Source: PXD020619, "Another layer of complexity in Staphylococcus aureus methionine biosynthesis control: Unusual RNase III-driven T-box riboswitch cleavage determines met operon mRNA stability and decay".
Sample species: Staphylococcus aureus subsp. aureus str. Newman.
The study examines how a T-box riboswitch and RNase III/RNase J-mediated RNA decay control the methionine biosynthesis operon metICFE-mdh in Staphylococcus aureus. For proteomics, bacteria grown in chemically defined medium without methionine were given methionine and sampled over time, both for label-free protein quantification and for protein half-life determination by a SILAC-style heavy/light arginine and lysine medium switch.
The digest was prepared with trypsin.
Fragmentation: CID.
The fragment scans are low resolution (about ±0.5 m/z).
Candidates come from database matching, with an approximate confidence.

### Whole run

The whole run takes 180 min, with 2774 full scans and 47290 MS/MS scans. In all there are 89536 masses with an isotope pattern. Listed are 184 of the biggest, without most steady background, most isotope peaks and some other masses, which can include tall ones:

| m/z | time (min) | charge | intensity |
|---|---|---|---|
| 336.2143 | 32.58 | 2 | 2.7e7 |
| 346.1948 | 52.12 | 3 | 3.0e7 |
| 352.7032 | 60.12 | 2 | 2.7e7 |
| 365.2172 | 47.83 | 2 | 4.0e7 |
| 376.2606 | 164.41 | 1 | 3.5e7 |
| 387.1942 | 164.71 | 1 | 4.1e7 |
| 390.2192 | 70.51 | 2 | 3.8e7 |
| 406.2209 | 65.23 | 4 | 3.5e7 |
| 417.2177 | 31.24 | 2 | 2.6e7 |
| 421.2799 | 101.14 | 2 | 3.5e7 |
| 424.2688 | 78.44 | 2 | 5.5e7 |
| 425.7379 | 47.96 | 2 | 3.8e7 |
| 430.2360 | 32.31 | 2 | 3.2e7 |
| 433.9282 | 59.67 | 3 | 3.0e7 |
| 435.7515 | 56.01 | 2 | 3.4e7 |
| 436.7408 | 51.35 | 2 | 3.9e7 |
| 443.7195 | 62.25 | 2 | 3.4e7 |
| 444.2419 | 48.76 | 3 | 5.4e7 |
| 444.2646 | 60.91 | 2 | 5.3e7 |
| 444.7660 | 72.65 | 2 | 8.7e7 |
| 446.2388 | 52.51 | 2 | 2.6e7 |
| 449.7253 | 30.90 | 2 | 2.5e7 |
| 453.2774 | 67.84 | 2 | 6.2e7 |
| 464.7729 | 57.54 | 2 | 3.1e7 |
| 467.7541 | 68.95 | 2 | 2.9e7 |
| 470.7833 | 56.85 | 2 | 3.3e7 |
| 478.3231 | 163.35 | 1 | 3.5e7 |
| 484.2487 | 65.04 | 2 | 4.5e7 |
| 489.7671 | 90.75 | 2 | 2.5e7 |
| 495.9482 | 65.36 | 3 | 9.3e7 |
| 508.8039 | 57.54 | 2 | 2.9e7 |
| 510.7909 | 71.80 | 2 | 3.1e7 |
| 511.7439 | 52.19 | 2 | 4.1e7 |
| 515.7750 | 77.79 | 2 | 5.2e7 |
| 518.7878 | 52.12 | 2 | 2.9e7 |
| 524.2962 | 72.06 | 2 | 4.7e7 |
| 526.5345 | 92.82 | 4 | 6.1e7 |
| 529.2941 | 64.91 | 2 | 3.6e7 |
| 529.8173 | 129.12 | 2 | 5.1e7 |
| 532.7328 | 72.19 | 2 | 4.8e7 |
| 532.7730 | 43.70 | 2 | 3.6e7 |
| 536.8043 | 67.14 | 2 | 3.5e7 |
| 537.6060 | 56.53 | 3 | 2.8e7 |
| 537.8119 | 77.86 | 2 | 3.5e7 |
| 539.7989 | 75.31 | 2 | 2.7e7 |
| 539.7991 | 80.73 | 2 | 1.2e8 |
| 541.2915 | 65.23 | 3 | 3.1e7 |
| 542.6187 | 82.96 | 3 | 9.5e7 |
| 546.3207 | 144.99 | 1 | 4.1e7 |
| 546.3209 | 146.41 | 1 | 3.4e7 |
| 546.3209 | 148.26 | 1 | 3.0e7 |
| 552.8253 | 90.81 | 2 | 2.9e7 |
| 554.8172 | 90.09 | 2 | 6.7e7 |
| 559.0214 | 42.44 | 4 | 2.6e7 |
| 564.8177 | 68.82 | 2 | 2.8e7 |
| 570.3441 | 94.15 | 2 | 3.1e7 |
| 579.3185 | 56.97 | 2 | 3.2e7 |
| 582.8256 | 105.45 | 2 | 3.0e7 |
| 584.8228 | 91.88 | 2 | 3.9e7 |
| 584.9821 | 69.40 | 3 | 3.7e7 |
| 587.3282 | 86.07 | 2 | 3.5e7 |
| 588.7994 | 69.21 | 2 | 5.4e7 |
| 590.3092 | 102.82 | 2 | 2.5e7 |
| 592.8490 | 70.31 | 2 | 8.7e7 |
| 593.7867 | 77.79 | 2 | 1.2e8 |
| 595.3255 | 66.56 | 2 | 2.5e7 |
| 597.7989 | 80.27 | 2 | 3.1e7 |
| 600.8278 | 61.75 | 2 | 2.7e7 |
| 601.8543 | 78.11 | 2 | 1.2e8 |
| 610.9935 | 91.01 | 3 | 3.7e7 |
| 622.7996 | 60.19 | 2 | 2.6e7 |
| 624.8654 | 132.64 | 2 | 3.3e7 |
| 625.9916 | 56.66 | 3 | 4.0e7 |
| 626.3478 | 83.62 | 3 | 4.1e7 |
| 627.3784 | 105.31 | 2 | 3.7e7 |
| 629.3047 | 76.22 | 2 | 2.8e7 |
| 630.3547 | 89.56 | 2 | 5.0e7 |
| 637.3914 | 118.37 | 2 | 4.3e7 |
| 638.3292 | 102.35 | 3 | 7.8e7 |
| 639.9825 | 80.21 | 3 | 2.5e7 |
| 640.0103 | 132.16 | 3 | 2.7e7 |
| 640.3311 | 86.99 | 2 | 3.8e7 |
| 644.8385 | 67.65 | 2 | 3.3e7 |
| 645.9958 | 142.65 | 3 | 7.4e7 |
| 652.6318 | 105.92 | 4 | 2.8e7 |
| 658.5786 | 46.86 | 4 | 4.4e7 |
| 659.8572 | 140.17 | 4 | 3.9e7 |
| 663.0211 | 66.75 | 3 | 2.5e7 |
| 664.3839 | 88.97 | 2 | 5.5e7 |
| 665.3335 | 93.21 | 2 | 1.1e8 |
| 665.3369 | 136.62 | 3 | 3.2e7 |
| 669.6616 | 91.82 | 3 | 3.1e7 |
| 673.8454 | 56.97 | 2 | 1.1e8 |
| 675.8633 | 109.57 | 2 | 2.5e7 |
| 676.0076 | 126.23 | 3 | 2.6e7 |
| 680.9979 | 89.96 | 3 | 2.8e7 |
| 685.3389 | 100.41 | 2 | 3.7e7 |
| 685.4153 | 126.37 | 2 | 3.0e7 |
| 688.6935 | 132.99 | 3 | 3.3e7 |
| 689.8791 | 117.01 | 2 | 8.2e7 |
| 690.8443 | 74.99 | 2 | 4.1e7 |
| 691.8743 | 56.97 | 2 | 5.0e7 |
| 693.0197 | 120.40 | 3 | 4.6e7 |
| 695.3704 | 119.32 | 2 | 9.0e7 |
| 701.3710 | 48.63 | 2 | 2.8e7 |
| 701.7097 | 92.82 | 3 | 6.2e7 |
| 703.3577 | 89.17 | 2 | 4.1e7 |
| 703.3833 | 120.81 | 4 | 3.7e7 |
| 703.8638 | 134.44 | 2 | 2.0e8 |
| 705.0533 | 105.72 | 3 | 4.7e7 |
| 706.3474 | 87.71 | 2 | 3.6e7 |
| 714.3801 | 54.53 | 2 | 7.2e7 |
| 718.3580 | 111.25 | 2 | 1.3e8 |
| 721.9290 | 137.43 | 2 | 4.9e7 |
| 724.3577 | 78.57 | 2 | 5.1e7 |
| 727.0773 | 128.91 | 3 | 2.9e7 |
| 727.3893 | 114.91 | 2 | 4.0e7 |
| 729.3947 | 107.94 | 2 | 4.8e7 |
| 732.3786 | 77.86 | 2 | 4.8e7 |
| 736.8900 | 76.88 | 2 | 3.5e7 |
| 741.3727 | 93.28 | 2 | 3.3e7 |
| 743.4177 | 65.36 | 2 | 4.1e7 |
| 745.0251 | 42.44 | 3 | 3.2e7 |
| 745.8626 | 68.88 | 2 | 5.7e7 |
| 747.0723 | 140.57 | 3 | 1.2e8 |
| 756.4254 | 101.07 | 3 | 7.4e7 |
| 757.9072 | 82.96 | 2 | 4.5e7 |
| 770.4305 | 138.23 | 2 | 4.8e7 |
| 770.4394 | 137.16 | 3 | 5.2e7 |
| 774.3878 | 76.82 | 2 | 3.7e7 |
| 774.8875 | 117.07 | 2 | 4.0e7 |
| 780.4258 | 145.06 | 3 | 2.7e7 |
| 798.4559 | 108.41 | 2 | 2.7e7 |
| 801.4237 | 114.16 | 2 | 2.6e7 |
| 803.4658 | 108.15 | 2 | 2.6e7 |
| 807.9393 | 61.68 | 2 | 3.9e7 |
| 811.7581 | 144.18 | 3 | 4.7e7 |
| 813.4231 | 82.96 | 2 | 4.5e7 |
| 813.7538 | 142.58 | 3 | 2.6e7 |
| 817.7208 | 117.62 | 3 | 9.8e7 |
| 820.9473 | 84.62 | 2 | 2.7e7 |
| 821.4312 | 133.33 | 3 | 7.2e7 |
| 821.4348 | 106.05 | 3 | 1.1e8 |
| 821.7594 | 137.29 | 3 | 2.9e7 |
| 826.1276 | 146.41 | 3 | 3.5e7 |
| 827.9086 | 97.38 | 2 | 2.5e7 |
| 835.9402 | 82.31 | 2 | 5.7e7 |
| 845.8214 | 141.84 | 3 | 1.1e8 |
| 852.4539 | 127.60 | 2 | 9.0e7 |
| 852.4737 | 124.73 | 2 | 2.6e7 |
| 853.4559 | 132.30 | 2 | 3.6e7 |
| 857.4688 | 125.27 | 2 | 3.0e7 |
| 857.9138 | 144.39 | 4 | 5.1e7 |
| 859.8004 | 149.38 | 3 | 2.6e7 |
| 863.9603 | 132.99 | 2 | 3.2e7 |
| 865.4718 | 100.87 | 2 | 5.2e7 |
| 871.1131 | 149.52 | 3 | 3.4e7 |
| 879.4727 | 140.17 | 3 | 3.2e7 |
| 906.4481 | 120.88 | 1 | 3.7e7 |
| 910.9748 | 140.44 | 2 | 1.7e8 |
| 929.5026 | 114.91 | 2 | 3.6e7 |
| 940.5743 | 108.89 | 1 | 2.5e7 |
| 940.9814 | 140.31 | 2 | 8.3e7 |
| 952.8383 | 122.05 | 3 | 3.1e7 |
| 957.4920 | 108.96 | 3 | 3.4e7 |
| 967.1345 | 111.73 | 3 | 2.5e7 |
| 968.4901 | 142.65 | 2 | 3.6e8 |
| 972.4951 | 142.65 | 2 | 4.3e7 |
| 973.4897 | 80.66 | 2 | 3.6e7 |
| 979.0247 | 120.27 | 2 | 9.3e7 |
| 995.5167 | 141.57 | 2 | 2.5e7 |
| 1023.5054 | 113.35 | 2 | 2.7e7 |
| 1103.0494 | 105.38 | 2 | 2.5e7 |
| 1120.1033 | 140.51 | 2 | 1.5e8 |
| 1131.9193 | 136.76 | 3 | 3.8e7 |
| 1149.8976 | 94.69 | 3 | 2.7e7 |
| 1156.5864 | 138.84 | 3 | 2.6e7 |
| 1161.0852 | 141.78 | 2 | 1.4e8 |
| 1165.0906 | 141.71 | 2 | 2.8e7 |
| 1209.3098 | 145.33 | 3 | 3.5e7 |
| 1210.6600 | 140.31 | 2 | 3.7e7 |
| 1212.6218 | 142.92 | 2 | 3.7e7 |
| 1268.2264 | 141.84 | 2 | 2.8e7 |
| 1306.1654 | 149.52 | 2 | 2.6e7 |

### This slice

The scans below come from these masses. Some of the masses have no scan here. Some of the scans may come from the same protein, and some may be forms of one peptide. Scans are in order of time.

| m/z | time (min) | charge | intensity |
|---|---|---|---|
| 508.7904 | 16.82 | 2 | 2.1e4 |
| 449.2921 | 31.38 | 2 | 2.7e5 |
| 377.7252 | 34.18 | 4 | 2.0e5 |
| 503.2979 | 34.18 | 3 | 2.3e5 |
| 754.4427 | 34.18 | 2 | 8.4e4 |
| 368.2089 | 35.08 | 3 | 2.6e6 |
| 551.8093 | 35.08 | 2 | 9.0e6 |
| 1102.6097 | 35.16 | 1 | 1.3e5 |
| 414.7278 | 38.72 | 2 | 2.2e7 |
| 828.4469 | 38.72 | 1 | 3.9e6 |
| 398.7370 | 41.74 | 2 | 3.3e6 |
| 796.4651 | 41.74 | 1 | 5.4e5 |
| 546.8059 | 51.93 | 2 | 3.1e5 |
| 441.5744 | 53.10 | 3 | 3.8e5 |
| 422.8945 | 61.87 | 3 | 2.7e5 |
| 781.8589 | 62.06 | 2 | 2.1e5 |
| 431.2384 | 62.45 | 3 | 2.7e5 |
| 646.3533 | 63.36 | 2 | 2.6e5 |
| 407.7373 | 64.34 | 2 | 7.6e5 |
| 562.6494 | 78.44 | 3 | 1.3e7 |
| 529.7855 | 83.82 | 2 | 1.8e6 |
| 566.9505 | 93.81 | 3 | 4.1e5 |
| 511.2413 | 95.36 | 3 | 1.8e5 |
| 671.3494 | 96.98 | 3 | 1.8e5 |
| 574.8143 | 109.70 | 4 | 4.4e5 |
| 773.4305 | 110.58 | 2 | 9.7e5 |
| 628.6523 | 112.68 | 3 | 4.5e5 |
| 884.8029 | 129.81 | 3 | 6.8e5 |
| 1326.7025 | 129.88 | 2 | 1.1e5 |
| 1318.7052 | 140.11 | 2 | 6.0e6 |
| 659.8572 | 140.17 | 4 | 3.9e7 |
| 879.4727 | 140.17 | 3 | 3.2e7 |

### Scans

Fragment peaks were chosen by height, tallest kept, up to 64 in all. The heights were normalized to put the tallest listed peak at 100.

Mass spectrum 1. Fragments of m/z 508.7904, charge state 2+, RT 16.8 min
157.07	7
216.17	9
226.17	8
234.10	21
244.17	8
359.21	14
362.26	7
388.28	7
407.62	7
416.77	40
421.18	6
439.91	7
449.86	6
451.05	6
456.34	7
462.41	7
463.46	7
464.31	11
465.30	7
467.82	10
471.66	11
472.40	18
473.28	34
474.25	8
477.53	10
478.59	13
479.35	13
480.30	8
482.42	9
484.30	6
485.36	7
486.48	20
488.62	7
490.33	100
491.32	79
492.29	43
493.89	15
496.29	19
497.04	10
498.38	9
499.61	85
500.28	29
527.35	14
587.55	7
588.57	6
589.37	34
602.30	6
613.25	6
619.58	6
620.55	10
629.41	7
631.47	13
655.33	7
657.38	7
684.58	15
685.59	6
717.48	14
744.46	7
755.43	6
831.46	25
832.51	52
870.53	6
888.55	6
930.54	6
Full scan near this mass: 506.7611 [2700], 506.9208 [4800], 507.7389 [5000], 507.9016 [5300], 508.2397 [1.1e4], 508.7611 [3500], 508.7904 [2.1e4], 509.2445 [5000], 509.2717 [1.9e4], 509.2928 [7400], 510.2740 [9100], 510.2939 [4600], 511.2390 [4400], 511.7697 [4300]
Candidates, best first:
1) AIDKVQQSK, secure, 99%
Source protein: Diaminopimelate decarboxylase (lysA, A0A0H3KCP4)
Marked peaks: y2-18 at 216.17, y2 at 234.10, y6^2+ at 359.21, y3 at 362.26, y7^2+ at 416.77, y8-18^2+ at 464.31, y8^2+ at 473.28, y4 at 490.33, precursor-18^2+ at 499.61, b5 at 527.35, y5 at 589.37, b6 at 655.33, y6 at 717.48, a7 at 755.43, y7 at 832.51, b8 at 870.53

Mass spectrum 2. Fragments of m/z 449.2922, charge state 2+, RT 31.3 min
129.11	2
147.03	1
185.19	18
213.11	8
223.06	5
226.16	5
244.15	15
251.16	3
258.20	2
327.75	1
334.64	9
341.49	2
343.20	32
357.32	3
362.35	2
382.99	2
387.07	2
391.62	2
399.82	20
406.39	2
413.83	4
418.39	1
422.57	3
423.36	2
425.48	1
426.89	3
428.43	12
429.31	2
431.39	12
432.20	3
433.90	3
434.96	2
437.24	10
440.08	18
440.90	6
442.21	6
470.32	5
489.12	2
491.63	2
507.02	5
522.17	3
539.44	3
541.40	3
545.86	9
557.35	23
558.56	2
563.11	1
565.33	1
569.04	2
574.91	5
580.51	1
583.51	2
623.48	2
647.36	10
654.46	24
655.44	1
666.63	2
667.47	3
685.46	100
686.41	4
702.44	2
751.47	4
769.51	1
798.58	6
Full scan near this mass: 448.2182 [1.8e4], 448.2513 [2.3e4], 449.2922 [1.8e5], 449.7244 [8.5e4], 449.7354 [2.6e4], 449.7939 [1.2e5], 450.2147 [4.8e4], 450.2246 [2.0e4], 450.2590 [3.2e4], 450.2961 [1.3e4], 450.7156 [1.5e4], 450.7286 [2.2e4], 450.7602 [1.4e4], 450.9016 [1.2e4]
Candidates, best first:
1) VIKEALPK, secure, 99%
Source protein: Large ribosomal subunit protein bL12 (rplL, A6QEJ2)
Marked peaks: a2 at 185.19, b2 at 213.11, y2-18 at 226.16, y2 at 244.15, y6^2+ at 343.20, y3 at 357.32, y7^2+ at 399.82, y4 at 428.43, y4 isotope at 429.31, precursor-18^2+ at 440.08, b4 at 470.32, y5-18 at 539.44, b5 at 541.40, y5 at 557.35, b6 at 654.46, b6 isotope at 655.44, y6-18 at 667.47, y6 at 685.46, y6 isotope at 686.41, b7 at 751.47, y7 at 798.58

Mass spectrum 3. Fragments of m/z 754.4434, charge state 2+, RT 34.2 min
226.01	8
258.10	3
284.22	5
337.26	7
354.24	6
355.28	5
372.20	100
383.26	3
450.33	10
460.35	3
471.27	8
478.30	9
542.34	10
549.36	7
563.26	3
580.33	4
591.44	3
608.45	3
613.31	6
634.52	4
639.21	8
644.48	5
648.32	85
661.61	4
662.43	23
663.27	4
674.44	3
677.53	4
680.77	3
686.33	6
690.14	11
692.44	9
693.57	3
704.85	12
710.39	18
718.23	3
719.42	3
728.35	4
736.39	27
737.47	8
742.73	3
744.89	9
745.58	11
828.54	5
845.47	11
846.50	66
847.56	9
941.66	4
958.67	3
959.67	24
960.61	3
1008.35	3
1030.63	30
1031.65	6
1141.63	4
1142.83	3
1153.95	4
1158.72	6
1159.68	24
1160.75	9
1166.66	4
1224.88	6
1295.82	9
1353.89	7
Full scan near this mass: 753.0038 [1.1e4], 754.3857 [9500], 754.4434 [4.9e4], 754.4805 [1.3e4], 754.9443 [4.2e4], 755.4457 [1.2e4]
Relative to scan 2, the neutral mass is about 610.30 Da heavier. Moved by the same mass, divided by the ion's charge: that scan's y6 to 1295.82 (y11 here), y6^2+ to 648.32 (y11^2+ here), y7^2+ to 704.85 (y12^2+ here).
Candidates, best first:
1) VIK[Label:13C(6)15N(2)]EALPK[Label:13C(6)15N(2)]EEAEK[Label:13C(6)15N(2)], secure, 99%
Source protein: Large ribosomal subunit protein bL12 (rplL, A6QEJ2)
Marked peaks: y2 at 284.22, y3-18 at 337.26, y3 at 355.28, a4 at 450.33, b4-18 at 460.35, b4 at 478.30, b5 at 549.36, y10^2+ at 580.33, y5 at 613.31, a6 at 634.52, b6-18 at 644.48, y11^2+ at 648.32, b6 at 662.43, b6 isotope at 663.27, y12^2+ at 704.85, precursor-18^2+ at 745.58, y7-18 at 828.54, y7 at 846.50, y7 isotope at 847.56, y8-18 at 941.66, y8 at 959.67, y8 isotope at 960.61, y9 at 1030.63, y9 isotope at 1031.65, y10-18 at 1141.63, y10-18 isotope at 1142.83, y10 at 1159.68, y10 isotope at 1160.75, b11 at 1224.88, y11 at 1295.82, b12 at 1353.89

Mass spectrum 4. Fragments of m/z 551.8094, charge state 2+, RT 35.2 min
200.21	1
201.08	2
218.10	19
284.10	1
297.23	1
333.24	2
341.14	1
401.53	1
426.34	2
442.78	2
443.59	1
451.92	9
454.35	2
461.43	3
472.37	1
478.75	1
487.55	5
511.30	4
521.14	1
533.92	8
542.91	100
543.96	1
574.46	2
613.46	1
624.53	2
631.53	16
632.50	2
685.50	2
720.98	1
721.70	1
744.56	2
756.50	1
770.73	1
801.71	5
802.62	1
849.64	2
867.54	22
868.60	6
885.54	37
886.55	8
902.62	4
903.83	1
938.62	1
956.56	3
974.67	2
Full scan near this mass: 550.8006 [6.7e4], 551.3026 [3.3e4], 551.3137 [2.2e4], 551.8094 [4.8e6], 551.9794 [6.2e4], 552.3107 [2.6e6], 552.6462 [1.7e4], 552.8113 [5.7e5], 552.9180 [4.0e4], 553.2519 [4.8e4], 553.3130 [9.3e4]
Candidates, best first:
1) EATGLGLKDAK, secure, 99%
Source protein: Large ribosomal subunit protein bL12 (rplL, A6QEJ2)
Marked peaks: y2 at 218.10, y3 at 333.24, y9^2+ at 451.92, y4 at 461.43, y10^2+ at 487.55, b6-18 at 511.30, precursor-18^2+ at 542.91, b7-18 at 624.53, y6 at 631.53, y6 isotope at 632.50, y7 at 744.56, b9-18 at 867.54, b9 at 885.54, b9 isotope at 886.55, y9 at 902.62, b10 at 956.56

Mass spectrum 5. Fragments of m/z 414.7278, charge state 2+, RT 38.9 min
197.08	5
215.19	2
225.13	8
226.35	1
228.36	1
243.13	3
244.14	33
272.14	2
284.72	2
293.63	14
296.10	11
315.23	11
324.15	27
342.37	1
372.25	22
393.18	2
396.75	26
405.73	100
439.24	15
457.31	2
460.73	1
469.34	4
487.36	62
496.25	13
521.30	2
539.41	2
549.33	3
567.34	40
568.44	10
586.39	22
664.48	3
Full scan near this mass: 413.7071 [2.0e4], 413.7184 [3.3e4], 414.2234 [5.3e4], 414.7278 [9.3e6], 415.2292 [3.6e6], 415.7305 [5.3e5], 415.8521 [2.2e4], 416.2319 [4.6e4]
Candidates, best first:
1) ELVDGAPK, probable, 95%
Source protein: Large ribosomal subunit protein bL12 (rplL, A6QEJ2)
Marked peaks: a2 at 215.19, b2-18 at 225.13, b2 at 243.13, y2 at 244.14, y6^2+ at 293.63, y3 at 315.23, b3-18 at 324.15, y4 at 372.25, precursor-18^2+ at 405.73, b4-18 at 439.24, y5-18 at 469.34, y5 at 487.36, b5-18 at 496.25, b6-18 at 567.34, b6-18 isotope at 568.44, y6 at 586.39, b7-18 at 664.48

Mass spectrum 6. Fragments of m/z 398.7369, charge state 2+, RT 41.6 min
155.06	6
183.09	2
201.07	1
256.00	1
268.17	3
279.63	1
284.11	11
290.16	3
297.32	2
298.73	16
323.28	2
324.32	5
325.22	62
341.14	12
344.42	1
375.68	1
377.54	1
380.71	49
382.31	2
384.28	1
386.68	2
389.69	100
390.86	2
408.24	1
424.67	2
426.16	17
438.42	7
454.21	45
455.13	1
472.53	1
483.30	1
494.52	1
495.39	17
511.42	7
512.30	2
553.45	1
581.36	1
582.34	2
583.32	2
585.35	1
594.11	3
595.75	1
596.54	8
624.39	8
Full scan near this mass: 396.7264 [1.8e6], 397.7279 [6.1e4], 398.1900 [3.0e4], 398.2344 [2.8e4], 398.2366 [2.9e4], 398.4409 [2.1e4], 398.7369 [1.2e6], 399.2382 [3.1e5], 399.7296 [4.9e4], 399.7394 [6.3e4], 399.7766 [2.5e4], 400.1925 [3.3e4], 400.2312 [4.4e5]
Compared with scan 4, the neutral mass is about 306.14 Da lighter. Shifted by that mass, divided by the ion's charge: that scan's y4 to 155.06 (y1 here), y6 to 325.22 (y3 here), y7 to 438.42 (y4 here), y9 to 596.54 (y6 here), y9^2+ to 298.73 (y6^2+ here).
Candidates, best first:
1) EATGLGLK[Label:13C(6)15N(2)], secure, 99%
Source protein: Large ribosomal subunit protein bL12 (rplL, A6QEJ2)
Marked peaks: y1 at 155.06, y2 at 268.17, b3-18 at 284.11, y6^2+ at 298.73, y3 at 325.22, b4-18 at 341.14, precursor-18^2+ at 389.69, y4 at 438.42, b5-18 at 454.21, b5-18 isotope at 455.13, y5 at 495.39, b6-18 at 511.42, b6-18 isotope at 512.30, y6 at 596.54, b7-18 at 624.39

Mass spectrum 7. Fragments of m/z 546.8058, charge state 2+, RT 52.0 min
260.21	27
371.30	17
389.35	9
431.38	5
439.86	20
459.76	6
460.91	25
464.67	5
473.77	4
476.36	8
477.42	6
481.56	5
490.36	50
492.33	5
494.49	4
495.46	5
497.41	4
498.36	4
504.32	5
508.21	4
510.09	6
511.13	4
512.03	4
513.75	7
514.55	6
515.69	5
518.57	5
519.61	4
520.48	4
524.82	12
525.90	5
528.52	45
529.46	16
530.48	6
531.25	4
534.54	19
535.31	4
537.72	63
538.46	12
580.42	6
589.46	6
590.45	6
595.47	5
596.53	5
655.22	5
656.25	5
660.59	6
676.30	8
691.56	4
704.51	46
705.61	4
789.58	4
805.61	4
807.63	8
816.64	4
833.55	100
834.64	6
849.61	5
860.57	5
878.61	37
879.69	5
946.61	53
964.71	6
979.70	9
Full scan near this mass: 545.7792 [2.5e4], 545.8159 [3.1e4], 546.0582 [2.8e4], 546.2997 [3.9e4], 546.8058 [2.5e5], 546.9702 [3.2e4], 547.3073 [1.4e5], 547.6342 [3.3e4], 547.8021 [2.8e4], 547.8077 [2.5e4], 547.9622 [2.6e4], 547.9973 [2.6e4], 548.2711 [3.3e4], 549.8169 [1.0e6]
Candidates, best first:
1) ITAFRDELK, secure, 99%
Source protein: Haloacid dehalogenase-like hydrolase (NWMN_2054, A0A0H3K9Q4)
Marked peaks: y2 at 260.21, y3-18 at 371.30, y3 at 389.35, y7^2+ at 439.86, y8^2+ at 490.36, y4 at 504.32, precursor-18^2+ at 537.72, b5 at 589.46, b6 at 704.51, b6 isotope at 705.61, y6-18 at 789.58, y6 at 807.63, b7 at 833.55, b7 isotope at 834.64, y7-18 at 860.57, y7 at 878.61, y7 isotope at 879.69, b8 at 946.61, y8 at 979.70

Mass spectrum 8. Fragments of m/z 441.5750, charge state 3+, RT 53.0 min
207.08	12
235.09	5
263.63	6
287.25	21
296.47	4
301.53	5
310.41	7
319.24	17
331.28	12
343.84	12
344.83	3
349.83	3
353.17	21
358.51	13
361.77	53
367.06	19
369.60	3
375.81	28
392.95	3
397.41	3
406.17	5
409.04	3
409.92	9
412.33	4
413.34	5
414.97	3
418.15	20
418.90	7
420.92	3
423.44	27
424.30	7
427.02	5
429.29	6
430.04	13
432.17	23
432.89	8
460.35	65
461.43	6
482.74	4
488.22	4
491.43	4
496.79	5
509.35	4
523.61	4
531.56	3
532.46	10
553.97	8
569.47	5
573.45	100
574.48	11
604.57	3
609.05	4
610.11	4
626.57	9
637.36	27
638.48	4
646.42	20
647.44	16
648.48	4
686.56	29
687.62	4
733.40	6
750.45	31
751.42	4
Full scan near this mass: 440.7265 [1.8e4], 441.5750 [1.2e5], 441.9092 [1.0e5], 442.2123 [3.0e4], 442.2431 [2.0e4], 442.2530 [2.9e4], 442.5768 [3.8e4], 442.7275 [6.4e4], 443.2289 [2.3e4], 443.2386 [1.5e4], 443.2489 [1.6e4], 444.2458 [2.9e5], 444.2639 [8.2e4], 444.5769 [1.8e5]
Candidates, best first:
1) ANH[Carbamidomethyl]EQIIEAIK, favoured, 65%
2) ANHE[Carbamidomethyl]QIIEAIK, outside chance, 5%
3) [Carbamidomethyl]-ANHEQIIEAIK, outside chance, 5%
Source protein: Large ribosomal subunit protein bL12 (rplL, A6QEJ2), if the peptide is right
Marked peaks (top candidate): y5^2+ at 287.25, b5^2+ at 319.24, y3 at 331.28, y6^2+ at 343.84, b6^2+ at 375.81, y10^3+ at 418.15, b7-18^2+ at 423.44, b7^2+ at 432.17, y4 at 460.35, y4 isotope at 461.43, b8^2+ at 496.79, b4 at 509.35, b9^2+ at 532.46, y9^2+ at 569.47, y5 at 573.45, y5 isotope at 574.48, y10^2+ at 626.57, b5 at 637.36, b5 isotope at 638.48, y6 at 686.56, y6 isotope at 687.62, b6 at 750.45, b6 isotope at 751.42

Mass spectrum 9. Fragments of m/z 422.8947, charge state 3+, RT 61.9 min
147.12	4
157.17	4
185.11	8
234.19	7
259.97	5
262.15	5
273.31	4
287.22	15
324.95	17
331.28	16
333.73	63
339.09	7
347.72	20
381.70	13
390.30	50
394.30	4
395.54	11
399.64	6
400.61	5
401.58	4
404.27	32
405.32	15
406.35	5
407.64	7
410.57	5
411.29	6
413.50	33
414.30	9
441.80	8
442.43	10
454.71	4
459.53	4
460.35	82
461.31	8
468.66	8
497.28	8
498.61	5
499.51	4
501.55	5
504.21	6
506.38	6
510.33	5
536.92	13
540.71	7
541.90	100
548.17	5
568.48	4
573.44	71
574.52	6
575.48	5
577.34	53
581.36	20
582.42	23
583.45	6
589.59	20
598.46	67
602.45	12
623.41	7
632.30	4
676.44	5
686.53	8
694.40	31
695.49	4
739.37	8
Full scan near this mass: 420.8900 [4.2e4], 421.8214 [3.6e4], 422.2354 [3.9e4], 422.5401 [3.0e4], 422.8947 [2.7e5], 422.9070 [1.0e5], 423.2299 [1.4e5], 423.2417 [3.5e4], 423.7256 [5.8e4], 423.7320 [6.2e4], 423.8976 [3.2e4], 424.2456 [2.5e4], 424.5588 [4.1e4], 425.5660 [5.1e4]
Candidates, best first:
1) AN[Deamidated]HEQIIEAIK, probable, 90%
2) ANHEQ[Deamidated]IIEAIK, outside chance, 5%
Source protein: Large ribosomal subunit protein bL12 (rplL, A6QEJ2)
Marked peaks (top candidate): y1 at 147.12, y5^2+ at 287.22, y3 at 331.28, b6^2+ at 347.72, b7^2+ at 404.27, y4-18 at 442.43, y4 at 460.35, y4 isotope at 461.31, y5 at 573.44, y5 isotope at 574.52, b5 at 581.36, y10-18^2+ at 589.59, y10^2+ at 598.46, y6 at 686.53, b6 at 694.40, b6 isotope at 695.49

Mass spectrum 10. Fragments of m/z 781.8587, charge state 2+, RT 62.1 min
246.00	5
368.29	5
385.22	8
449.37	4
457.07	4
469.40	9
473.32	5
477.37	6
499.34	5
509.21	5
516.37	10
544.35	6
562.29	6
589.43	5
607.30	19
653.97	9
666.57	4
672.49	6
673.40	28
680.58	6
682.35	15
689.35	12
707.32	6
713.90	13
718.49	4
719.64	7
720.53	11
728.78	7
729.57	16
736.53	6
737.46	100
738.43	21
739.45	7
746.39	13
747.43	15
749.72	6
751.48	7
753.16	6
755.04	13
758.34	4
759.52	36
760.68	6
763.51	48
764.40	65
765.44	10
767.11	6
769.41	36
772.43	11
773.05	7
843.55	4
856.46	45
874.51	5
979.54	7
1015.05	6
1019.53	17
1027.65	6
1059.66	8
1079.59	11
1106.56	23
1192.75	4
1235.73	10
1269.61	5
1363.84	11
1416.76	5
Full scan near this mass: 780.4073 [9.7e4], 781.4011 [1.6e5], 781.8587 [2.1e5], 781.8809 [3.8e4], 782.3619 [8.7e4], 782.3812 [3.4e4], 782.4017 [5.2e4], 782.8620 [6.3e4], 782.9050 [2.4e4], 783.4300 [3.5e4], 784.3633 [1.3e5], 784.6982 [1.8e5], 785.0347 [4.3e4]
Candidates, best first:
1) AQQESYSPYSQFK, secure, 99%
Source protein: Cytidine deaminase (NWMN_1471, A0A0H3K8E4)
Marked peaks: y6^2+ at 385.22, y4 at 509.21, a5 at 516.37, b5 at 544.35, y5 at 672.49, y11-18^2+ at 673.40, y11^2+ at 682.35, b6-18 at 689.35, b6 at 707.32, y12-18^2+ at 737.46, y12^2+ at 746.39, y6-18 at 751.48, y6 at 769.41, precursor-18^2+ at 773.05, y7 at 856.46, b8-17 at 874.51, y8 at 1019.53, y9 at 1106.56, y10 at 1235.73, b11 at 1269.61, y11 at 1363.84, b12 at 1416.76

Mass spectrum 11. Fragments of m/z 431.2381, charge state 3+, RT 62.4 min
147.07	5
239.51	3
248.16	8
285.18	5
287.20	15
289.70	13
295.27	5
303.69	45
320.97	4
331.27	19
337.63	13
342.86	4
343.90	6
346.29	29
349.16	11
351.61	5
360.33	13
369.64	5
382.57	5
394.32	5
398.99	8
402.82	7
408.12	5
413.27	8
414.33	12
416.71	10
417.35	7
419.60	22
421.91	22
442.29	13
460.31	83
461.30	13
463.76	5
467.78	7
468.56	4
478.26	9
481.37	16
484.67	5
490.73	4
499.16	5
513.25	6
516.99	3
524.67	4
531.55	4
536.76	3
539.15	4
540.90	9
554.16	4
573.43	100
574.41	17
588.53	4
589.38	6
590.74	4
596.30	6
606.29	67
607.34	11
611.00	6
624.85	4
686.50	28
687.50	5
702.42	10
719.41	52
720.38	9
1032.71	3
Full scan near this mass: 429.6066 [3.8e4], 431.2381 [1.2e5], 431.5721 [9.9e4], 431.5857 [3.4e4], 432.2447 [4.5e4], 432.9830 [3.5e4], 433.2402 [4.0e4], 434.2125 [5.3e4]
Against scan 9, the neutral mass is about 25.03 Da heavier. Shared peaks include scan 9's y1, y3, y4, y5^2+ and y6. Moved by the same mass, divided by the ion's charge: scan 9's b5 to 606.29, b6 to 719.41, b6^2+ to 360.33, b7^2+ to 416.71.
Candidates, best first:
1) [Delta:H(2)C(2)]-ANHEQIIEAIK, favoured, 75%
Source protein: Large ribosomal subunit protein bL12 (rplL, A6QEJ2), if the peptide is right
Marked peaks: y1 at 147.07, y5^2+ at 287.20, b5^2+ at 303.69, y3 at 331.27, y6^2+ at 343.90, b3 at 349.16, b6^2+ at 360.33, y7-18^2+ or y10^3+ at 398.99, b7^2+ at 416.71, y4-18 at 442.29, y4 at 460.31, y4 isotope at 461.30, b4 at 478.26, b8^2+ at 481.37, b9^2+ at 516.99, y9^2+ at 540.90, y5 or b10^2+ at 573.43, b5 at 606.29, b5 isotope at 607.34, y6 at 686.50, y6 isotope at 687.50, b6 at 719.41, b6 isotope at 720.38

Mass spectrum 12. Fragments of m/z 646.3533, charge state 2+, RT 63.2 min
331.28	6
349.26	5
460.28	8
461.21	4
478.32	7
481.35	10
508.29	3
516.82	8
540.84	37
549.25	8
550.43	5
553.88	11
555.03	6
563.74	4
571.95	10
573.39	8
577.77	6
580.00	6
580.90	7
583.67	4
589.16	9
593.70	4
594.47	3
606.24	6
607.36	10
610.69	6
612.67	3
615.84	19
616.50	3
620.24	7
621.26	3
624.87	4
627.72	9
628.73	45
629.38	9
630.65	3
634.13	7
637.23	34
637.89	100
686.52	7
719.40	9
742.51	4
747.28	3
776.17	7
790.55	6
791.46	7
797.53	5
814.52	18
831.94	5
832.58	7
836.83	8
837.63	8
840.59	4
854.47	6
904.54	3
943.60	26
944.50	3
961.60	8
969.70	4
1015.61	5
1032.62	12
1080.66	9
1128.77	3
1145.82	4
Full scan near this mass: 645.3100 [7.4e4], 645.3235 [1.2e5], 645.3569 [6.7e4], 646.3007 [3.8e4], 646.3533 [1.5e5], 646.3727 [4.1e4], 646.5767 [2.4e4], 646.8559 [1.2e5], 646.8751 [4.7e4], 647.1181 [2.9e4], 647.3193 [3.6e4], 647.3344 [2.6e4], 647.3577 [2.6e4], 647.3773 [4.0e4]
Against scan 9, this peptide measures about 25.03 Da heavier. Recurring here: scan 9's y5 and y6. Shifted by that mass: scan 9's b5 to 606.24, b6 to 719.40.
Candidates, best first:
1) [Delta:H(2)C(2)]-ANHEQIIEAIK, favoured, 75%
Source protein: Large ribosomal subunit protein bL12 (rplL, A6QEJ2), if the peptide is right
Marked peaks: b3 at 349.26, b4-18 or y4 at 460.28, b4 at 478.32, b8^2+ at 481.35, y9^2+ at 540.84, y5 at 573.39, y10-18^2+ or b5-17 at 589.16, b5 at 606.24, precursor-18^2+ at 637.23, y6 at 686.52, b6 at 719.40, y7-17 at 797.53, y7 at 814.52, b7 at 832.58, y8 at 943.60, b8 at 961.60, b9-17 at 1015.61, b9 at 1032.62, y9 at 1080.66

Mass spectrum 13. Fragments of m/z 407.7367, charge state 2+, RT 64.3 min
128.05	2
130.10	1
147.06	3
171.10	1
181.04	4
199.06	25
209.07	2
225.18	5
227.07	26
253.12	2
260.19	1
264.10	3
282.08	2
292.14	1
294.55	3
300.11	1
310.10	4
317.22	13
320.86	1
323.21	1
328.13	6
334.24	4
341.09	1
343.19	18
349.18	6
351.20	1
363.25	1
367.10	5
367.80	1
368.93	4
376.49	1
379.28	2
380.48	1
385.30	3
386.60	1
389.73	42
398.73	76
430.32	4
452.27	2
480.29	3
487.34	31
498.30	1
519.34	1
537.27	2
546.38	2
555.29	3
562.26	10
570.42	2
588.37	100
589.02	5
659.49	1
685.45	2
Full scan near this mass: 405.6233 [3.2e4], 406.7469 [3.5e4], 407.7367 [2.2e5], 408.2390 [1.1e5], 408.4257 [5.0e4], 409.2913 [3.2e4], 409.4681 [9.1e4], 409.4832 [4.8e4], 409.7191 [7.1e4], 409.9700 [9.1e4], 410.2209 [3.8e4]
Candidates, best first:
1) [Delta:H(2)C(2)]-EATGLGLK, favoured, 75%
Source protein: Large ribosomal subunit protein bL12 (rplL, A6QEJ2), if the peptide is right
Marked peaks: a1 at 128.05, y1 at 147.06, a2 at 199.06, b2 at 227.07, b3-18 at 310.10, y3 at 317.22, b3 at 328.13, b4-18 at 367.10, b4 at 385.30, precursor-18^2+ at 398.73, y4 at 430.32, b5-18 at 480.29, y5 at 487.34, b6-18 at 537.27, b6 at 555.29, y6-18 at 570.42, y6 at 588.37

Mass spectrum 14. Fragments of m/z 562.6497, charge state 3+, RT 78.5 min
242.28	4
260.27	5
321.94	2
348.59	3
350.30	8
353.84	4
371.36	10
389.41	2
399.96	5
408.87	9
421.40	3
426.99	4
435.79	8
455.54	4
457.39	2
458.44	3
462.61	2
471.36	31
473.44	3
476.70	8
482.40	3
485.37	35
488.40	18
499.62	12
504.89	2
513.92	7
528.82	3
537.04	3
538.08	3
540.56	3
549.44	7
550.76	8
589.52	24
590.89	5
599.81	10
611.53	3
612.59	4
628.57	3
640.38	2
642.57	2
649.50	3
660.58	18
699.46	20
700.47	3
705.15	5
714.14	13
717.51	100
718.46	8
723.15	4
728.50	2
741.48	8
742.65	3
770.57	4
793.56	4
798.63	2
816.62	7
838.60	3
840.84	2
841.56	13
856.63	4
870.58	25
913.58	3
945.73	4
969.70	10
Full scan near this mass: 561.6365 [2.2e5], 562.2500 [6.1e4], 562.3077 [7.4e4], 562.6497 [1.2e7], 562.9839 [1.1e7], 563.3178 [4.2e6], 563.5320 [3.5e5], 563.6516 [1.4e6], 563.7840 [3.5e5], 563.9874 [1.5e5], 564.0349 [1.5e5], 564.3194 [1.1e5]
Candidates, best first:
1) LKEQLEEVGATVEIK, uncertain, 50%
2) LKEQLEEVGATVELK, uncertain, 50%
Source protein: Large ribosomal subunit protein bL12 (rplL, A6QEJ2)
Marked peaks (top candidate): y2 at 260.27, y3 at 389.41, y8^2+ at 408.87, b7^2+ at 435.79, y4-17 or a4 at 471.36, y9^2+ at 473.44, b4-17 at 482.40, b8^2+ at 485.37, y4 at 488.40, b9^2+ at 513.92, b10^2+ at 549.44, y5 at 589.52, b11^2+ at 599.81, b5 at 612.59, y6 at 660.58, b13^2+ or y13-18^2+ at 714.14, y7 at 717.51, y7 isotope at 718.46, y13^2+ at 723.15, b6 at 741.48, b6 isotope at 742.65, b14^2+ at 770.57, y8 at 816.62, b7 at 870.58, y9 at 945.73, b8 at 969.70

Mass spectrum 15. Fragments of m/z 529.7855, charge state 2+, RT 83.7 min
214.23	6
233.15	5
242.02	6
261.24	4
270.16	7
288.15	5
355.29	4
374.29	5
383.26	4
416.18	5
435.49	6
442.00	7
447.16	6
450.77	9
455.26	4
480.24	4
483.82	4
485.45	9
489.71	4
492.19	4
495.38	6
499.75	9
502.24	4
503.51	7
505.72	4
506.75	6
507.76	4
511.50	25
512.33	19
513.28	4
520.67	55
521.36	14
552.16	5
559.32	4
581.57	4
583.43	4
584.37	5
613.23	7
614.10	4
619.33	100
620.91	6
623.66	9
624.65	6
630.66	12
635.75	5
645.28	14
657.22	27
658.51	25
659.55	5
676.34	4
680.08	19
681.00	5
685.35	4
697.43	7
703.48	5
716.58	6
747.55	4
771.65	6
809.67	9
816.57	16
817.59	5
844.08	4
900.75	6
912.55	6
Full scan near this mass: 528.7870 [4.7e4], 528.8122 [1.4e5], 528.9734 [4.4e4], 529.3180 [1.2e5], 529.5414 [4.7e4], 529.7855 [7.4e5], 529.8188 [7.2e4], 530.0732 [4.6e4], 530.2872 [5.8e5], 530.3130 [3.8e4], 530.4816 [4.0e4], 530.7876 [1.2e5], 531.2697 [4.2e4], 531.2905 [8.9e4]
Candidates, best first: not identified

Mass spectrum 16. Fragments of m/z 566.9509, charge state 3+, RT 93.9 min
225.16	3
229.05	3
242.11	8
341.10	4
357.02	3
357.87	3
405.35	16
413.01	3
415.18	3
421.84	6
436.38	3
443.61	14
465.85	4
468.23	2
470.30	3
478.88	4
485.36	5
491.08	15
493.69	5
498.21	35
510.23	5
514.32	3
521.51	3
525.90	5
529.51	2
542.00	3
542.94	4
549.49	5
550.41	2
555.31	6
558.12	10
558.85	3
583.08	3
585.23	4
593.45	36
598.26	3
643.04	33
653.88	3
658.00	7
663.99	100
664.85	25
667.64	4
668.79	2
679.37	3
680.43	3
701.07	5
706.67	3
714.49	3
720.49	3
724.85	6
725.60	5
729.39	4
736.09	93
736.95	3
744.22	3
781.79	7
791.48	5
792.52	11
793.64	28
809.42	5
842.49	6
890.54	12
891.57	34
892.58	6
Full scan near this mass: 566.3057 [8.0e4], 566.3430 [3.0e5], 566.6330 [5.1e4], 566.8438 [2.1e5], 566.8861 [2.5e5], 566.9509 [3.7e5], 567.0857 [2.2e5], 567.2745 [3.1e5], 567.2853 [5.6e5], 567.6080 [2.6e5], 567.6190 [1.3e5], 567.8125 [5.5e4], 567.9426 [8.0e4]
Candidates, best first:
1) IDWVTKFPEGEYSK, secure, 99%
Source protein: Haloacid dehalogenase-like hydrolase (NWMN_2054, A0A0H3K9Q4)
Marked peaks: b2 at 229.05, y7^2+ at 405.35, b3 at 415.18, y12^3+ at 491.08, b4 at 514.32, y10^2+ at 593.45, y11^2+ at 643.04, y12^2+ at 736.09, y13^2+ at 793.64, y7 at 809.42, b7 at 890.54

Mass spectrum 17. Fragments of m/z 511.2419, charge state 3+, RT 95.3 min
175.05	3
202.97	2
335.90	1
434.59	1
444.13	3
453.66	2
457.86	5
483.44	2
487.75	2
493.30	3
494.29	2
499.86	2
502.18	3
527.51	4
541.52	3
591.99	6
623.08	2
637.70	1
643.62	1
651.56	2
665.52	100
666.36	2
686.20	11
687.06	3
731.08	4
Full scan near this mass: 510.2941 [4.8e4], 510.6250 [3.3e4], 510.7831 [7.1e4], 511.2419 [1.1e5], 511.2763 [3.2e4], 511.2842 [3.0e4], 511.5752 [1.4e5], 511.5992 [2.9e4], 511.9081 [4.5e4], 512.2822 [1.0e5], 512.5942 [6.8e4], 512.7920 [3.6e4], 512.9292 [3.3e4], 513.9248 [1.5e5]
Candidates, best first:
1) AMFEFGHYTVAMK, probable, 90%
Source protein: Haloacid dehalogenase-like hydrolase (NWMN_2054, A0A0H3K9Q4)
Marked peaks: b2 at 202.97, y11^3+ at 444.13, y12^3+ at 487.75, y9^2+ at 527.51, y10^2+ at 591.99, y11^2+ at 665.52, y12^2+ at 731.08

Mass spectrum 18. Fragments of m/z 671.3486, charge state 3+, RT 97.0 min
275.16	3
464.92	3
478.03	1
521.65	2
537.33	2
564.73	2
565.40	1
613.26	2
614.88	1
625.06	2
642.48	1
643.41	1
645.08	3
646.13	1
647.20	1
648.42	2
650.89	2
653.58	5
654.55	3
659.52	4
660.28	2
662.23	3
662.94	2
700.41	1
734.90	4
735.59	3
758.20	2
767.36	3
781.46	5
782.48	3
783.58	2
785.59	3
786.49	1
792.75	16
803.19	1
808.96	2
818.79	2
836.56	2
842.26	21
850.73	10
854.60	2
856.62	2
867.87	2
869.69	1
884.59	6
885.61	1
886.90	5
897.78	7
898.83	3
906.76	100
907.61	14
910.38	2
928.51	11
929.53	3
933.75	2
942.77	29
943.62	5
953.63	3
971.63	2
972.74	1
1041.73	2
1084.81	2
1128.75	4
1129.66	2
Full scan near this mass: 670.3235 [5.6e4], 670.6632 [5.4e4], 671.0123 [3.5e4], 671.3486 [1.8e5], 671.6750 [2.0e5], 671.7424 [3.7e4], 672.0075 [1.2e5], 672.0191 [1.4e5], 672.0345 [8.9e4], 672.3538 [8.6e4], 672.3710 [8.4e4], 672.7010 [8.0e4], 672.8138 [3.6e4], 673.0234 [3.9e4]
Candidates, best first:
1) KAIGQDATVSLFDEFDKK, secure, 99%
Source protein: Iron compound ABC transporter, iron compound-binding protein (NWMN_2185, A0A0H3KA04)
Marked peaks: y2 at 275.16, y7^2+ at 464.92, b6 at 613.26, y6 at 781.46, y6 isotope at 782.48, b8 at 785.59, b8 isotope at 786.49, y15^2+ at 850.73, b9 at 884.59, b9 isotope at 885.61, y16^2+ at 906.76, y7 at 928.51, y7 isotope at 929.53, y17^2+ at 942.77, b10-18 at 953.63, y8 at 1041.73, y9 at 1128.75, y9 isotope at 1129.66

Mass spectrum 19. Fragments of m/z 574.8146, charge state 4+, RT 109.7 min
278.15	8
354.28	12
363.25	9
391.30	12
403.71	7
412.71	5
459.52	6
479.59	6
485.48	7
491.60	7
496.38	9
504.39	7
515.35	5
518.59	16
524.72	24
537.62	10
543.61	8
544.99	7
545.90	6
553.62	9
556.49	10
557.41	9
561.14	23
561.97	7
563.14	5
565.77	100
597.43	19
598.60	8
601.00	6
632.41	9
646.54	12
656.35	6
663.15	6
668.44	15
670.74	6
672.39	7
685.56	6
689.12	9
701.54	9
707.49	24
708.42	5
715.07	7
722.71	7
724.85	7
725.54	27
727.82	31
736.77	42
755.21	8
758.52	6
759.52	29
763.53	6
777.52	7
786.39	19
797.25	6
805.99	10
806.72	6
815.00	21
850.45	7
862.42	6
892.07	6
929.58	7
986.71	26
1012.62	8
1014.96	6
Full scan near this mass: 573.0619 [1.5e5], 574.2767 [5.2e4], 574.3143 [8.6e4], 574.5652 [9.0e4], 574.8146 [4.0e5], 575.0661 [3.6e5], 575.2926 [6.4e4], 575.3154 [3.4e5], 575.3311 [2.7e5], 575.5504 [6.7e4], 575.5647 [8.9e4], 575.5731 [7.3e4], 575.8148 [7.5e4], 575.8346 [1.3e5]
Candidates, best first:
1) EEAEK[Label:13C(6)15N(2)]LK[Label:13C(6)15N(2)]EQLEEVGATVEIK[Label:13C(6)15N(2)], uncertain, 50%
2) EEAEK[Label:13C(6)15N(2)]LK[Label:13C(6)15N(2)]EQLEEVGATVELK[Label:13C(6)15N(2)], uncertain, 50%
Source protein: Large ribosomal subunit protein bL12 (rplL, A6QEJ2)
Marked peaks (top candidate): y7^2+ at 363.25, y4 at 496.38, y5 at 597.43, y6 at 668.44, b11^2+ at 672.39, y7-18 at 707.49, y7 at 725.54, b12-18^2+ at 727.82, b12^2+ at 736.77, b14-18^2+ at 805.99, b14^2+ at 815.00, b15^2+ at 850.45

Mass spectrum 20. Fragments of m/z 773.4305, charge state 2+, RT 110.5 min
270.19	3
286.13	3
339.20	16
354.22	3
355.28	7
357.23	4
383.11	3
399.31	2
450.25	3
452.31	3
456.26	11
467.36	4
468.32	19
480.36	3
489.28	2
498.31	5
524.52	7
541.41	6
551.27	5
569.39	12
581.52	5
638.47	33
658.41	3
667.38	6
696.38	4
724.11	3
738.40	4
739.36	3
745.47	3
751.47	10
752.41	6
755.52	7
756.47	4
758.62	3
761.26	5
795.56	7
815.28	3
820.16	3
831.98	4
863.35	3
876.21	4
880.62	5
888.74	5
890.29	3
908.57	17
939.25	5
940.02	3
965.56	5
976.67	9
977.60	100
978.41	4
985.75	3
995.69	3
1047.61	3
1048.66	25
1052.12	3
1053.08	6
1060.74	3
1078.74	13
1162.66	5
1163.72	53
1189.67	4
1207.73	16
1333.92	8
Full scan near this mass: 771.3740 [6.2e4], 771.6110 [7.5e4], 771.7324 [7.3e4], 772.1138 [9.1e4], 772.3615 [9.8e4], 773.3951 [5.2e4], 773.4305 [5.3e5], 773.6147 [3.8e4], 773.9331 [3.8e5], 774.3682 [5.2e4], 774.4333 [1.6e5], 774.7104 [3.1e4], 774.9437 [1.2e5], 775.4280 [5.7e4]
Candidates, best first:
1) VLGIDAPEIGIEPGR[Label:13C(6)15N(4)], secure, 99%
Source protein: Diaminopimelate decarboxylase (lysA, A0A0H3KCP4)
Marked peaks: b3 at 270.19, y3 at 339.20, a4 at 355.28, y4-18 at 450.25, y4 at 468.32, b5-18 at 480.36, b5 at 498.31, a6 at 541.41, b6 at 569.39, y5 at 581.52, y6 at 638.47, y13^2+ at 667.38, y14^2+ at 724.11, y7 at 751.47, y7 isotope at 752.41, b8 at 795.56, b9 at 908.57, b10 at 965.56, y9 at 977.60, y9 isotope at 978.41, y10 at 1048.66, b11-18 at 1060.74, b11 at 1078.74, y11 at 1163.72, b12-18 at 1189.67, b12 at 1207.73, y13 at 1333.92

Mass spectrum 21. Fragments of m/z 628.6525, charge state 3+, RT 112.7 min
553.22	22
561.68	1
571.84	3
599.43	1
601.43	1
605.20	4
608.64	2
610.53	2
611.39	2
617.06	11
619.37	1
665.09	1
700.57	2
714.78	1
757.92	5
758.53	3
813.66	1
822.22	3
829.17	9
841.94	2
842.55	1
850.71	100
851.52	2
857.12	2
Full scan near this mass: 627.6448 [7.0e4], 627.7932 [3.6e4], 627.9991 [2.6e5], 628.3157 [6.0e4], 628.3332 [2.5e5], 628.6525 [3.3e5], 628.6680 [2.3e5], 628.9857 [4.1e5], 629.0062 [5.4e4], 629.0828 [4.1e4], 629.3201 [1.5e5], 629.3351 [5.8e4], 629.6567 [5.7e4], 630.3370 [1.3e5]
Candidates, best first:
1) AIGQDATVSLFDEFDKK, probable, 90%
Source protein: Iron compound ABC transporter, iron compound-binding protein (NWMN_2185, A0A0H3KA04)
Marked peaks: y12^2+ at 700.57, y13^2+ at 757.92, y14^2+ at 822.22, y15^2+ at 850.71

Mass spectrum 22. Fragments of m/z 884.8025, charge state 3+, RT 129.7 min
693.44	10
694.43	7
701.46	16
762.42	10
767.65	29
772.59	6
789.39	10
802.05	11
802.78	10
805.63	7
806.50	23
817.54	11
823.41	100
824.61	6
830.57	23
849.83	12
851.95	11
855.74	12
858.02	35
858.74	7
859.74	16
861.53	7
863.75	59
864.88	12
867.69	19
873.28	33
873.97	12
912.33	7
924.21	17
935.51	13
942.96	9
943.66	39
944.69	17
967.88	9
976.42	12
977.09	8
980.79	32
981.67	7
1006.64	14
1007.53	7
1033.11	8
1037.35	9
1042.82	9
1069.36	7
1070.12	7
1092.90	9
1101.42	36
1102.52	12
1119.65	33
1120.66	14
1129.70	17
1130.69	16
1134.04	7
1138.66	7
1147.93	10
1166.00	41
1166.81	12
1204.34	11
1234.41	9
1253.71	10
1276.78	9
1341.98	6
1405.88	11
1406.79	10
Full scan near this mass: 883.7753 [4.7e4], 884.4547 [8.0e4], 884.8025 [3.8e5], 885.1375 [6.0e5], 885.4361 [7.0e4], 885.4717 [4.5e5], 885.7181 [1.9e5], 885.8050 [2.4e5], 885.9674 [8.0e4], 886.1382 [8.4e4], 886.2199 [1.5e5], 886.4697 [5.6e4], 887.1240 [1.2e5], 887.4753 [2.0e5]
Candidates, best first:
1) ANHEQIIEAIKEM[Oxidation]SVLELNDLVK, secure, 99%
Source protein: Large ribosomal subunit protein bL12 (rplL, A6QEJ2)
Marked peaks: b6 at 693.44, y6 at 701.46, b13^2+ at 762.42, y13^2+ at 767.65, b7 at 806.50, y21^3+ at 823.41, y7 at 830.57, b15^2+ at 855.74, y15^2+ at 859.74, y22^3+ at 861.53, b16^2+ at 912.33, y16^2+ at 924.21, b8 at 935.51, y8 at 943.66, y8 isotope at 944.69, y17^2+ at 980.79, b9 at 1006.64, b9 isotope at 1007.53, b18^2+ at 1033.11, y18^2+ at 1037.35, y9 at 1042.82, y19^2+ at 1101.42, b10 at 1119.65, b10 isotope at 1120.66, y10 at 1129.70, b20-18^2+ at 1138.66, b20^2+ at 1147.93, y20^2+ at 1166.00, b21^2+ at 1204.34, y21^2+ at 1234.41, b22^2+ at 1253.71, y11 at 1276.78, y12 at 1405.88, y12 isotope at 1406.79

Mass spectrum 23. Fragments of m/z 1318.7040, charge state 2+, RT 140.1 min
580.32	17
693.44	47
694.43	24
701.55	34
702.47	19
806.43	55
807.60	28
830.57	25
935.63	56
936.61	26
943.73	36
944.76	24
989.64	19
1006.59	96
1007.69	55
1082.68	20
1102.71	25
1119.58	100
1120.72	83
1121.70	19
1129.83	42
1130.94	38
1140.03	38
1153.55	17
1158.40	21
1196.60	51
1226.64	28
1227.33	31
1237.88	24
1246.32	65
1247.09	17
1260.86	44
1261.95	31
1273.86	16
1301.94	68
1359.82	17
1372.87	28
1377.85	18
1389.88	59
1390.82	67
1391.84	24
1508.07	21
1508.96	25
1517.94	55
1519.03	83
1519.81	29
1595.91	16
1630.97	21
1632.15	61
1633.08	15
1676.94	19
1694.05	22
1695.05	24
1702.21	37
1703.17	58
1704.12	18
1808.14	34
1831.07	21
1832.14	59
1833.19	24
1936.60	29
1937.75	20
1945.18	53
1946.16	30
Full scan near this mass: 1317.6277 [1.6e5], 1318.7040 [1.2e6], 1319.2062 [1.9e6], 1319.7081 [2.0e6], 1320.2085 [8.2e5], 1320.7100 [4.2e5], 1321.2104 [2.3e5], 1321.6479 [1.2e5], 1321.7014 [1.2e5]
Against scan 22, the neutral mass is about 15.99 Da lighter. Shared peaks include that scan's b7, b8, b9, b10, y6, y7, y8 and y10. Shifted by that mass: scan 22's y11 to 1260.86, y12 to 1389.88.
Candidates, best first:
1) ANHEQIIEAIKEMSVLELNDLVK, secure, 99%
Source protein: Large ribosomal subunit protein bL12 (rplL, A6QEJ2)
Marked peaks: b5 at 580.32, b6 at 693.44, b6 isotope at 694.43, y6 at 701.55, y6 isotope at 702.47, b7 at 806.43, b7 isotope at 807.60, y7 at 830.57, b8 at 935.63, b8 isotope at 936.61, y8 at 943.73, y8 isotope at 944.76, b9-17 at 989.64, b9 at 1006.59, b9 isotope at 1007.69, b10-17 at 1102.71, b10 at 1119.58, b10 isotope at 1120.72, y10 at 1129.83, y10 isotope at 1130.94, y11 at 1260.86, y11 isotope at 1261.95, b12-17 at 1359.82, y12-17 at 1372.87, y12 at 1389.88, y13 at 1517.94, y14 at 1630.97, b15-17 at 1676.94, b15 at 1694.05, b15 isotope at 1695.05, y15 at 1702.21, y16 at 1831.07

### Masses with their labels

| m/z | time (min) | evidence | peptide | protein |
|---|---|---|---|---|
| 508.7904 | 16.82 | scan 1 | AIDKVQQSK | lysA |
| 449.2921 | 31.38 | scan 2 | VIKEALPK | rplL |
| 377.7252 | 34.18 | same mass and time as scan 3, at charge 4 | VIK[Label:13C(6)15N(2)]EALPK[Label:13C(6)15N(2)]EEAEK[Label:13C(6)15N(2)] | rplL |
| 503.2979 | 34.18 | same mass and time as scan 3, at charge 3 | VIK[Label:13C(6)15N(2)]EALPK[Label:13C(6)15N(2)]EEAEK[Label:13C(6)15N(2)] | rplL |
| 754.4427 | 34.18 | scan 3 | VIK[Label:13C(6)15N(2)]EALPK[Label:13C(6)15N(2)]EEAEK[Label:13C(6)15N(2)] | rplL |
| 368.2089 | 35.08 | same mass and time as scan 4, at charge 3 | EATGLGLKDAK | rplL |
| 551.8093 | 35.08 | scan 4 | EATGLGLKDAK | rplL |
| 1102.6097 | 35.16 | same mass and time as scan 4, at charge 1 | EATGLGLKDAK | rplL |
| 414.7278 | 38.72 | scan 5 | ELVDGAPK | rplL |
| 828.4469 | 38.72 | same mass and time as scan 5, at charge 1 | ELVDGAPK | rplL |
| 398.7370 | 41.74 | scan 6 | EATGLGLK[Label:13C(6)15N(2)] | rplL |
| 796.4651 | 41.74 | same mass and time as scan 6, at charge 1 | EATGLGLK[Label:13C(6)15N(2)] | rplL |
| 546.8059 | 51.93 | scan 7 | ITAFRDELK | Haloacid dehalogenase-like hydrolase (A0A0H3K9Q4) |
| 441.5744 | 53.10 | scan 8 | ANH[Carbamidomethyl]EQIIEAIK (uncertain) | rplL, if the peptide is right |
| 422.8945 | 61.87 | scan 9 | AN[Deamidated]HEQIIEAIK (site uncertain) | rplL |
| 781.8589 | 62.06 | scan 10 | AQQESYSPYSQFK | Cytidine deaminase (A0A0H3K8E4) |
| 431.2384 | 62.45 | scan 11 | [Delta:H(2)C(2)]-ANHEQIIEAIK (uncertain) | rplL, if the peptide is right |
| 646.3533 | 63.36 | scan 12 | [Delta:H(2)C(2)]-ANHEQIIEAIK (uncertain) | rplL, if the peptide is right |
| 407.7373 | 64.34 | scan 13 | [Delta:H(2)C(2)]-EATGLGLK (uncertain) | rplL, if the peptide is right |
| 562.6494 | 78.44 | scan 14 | LKEQLEEVGATVEIK (I or L uncertain) | rplL |
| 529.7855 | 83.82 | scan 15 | unknown | - |
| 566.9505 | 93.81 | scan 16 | IDWVTKFPEGEYSK | Haloacid dehalogenase-like hydrolase (A0A0H3K9Q4) |
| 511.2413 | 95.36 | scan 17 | AMFEFGHYTVAMK | Haloacid dehalogenase-like hydrolase (A0A0H3K9Q4) |
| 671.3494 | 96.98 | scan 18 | KAIGQDATVSLFDEFDKK | Iron compound ABC transporter, iron compound-binding protein (A0A0H3KA04) |
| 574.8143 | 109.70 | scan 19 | EEAEK[Label:13C(6)15N(2)]LK[Label:13C(6)15N(2)]EQLEEVGATVEIK[Label:13C(6)15N(2)] (I or L uncertain) | rplL |
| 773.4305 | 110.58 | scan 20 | VLGIDAPEIGIEPGR[Label:13C(6)15N(4)] | lysA |
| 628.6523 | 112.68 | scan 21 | AIGQDATVSLFDEFDKK | Iron compound ABC transporter, iron compound-binding protein (A0A0H3KA04) |
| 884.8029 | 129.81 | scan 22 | ANHEQIIEAIKEM[Oxidation]SVLELNDLVK | rplL |
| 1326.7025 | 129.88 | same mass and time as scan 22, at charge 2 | ANHEQIIEAIKEM[Oxidation]SVLELNDLVK | rplL |
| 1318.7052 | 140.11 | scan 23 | ANHEQIIEAIKEMSVLELNDLVK | rplL |
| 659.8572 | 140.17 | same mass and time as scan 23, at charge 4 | ANHEQIIEAIKEMSVLELNDLVK | rplL |
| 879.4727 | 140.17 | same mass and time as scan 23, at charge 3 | ANHEQIIEAIKEMSVLELNDLVK | rplL |

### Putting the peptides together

- Scans 1 and 20: 2 peptides of Diaminopimelate decarboxylase (lysA, A0A0H3KCP4). These scans cover residues 182-190 and 268-282 of its 421 residues.
- Scans 2, 3, 4, 5, 6, 9, 14, 19, 22 and 23: 9 peptides of Large ribosomal subunit protein bL12 (rplL, A6QEJ2). These scans cover residues 2-24 and 76-122 of its 122 residues. Scans 8, 11, 12 and 13 may belong here too.
- Scans 7, 16 and 17: 3 peptides of Haloacid dehalogenase-like hydrolase (NWMN_2054, A0A0H3K9Q4). These scans cover residues 151-164, 175-183 and 239-251 of its 285 residues.
- Scans 18 and 21: 2 peptides of Iron compound ABC transporter, iron compound-binding protein (NWMN_2185, A0A0H3KA04). These scans cover residues 172-189 of its 302 residues.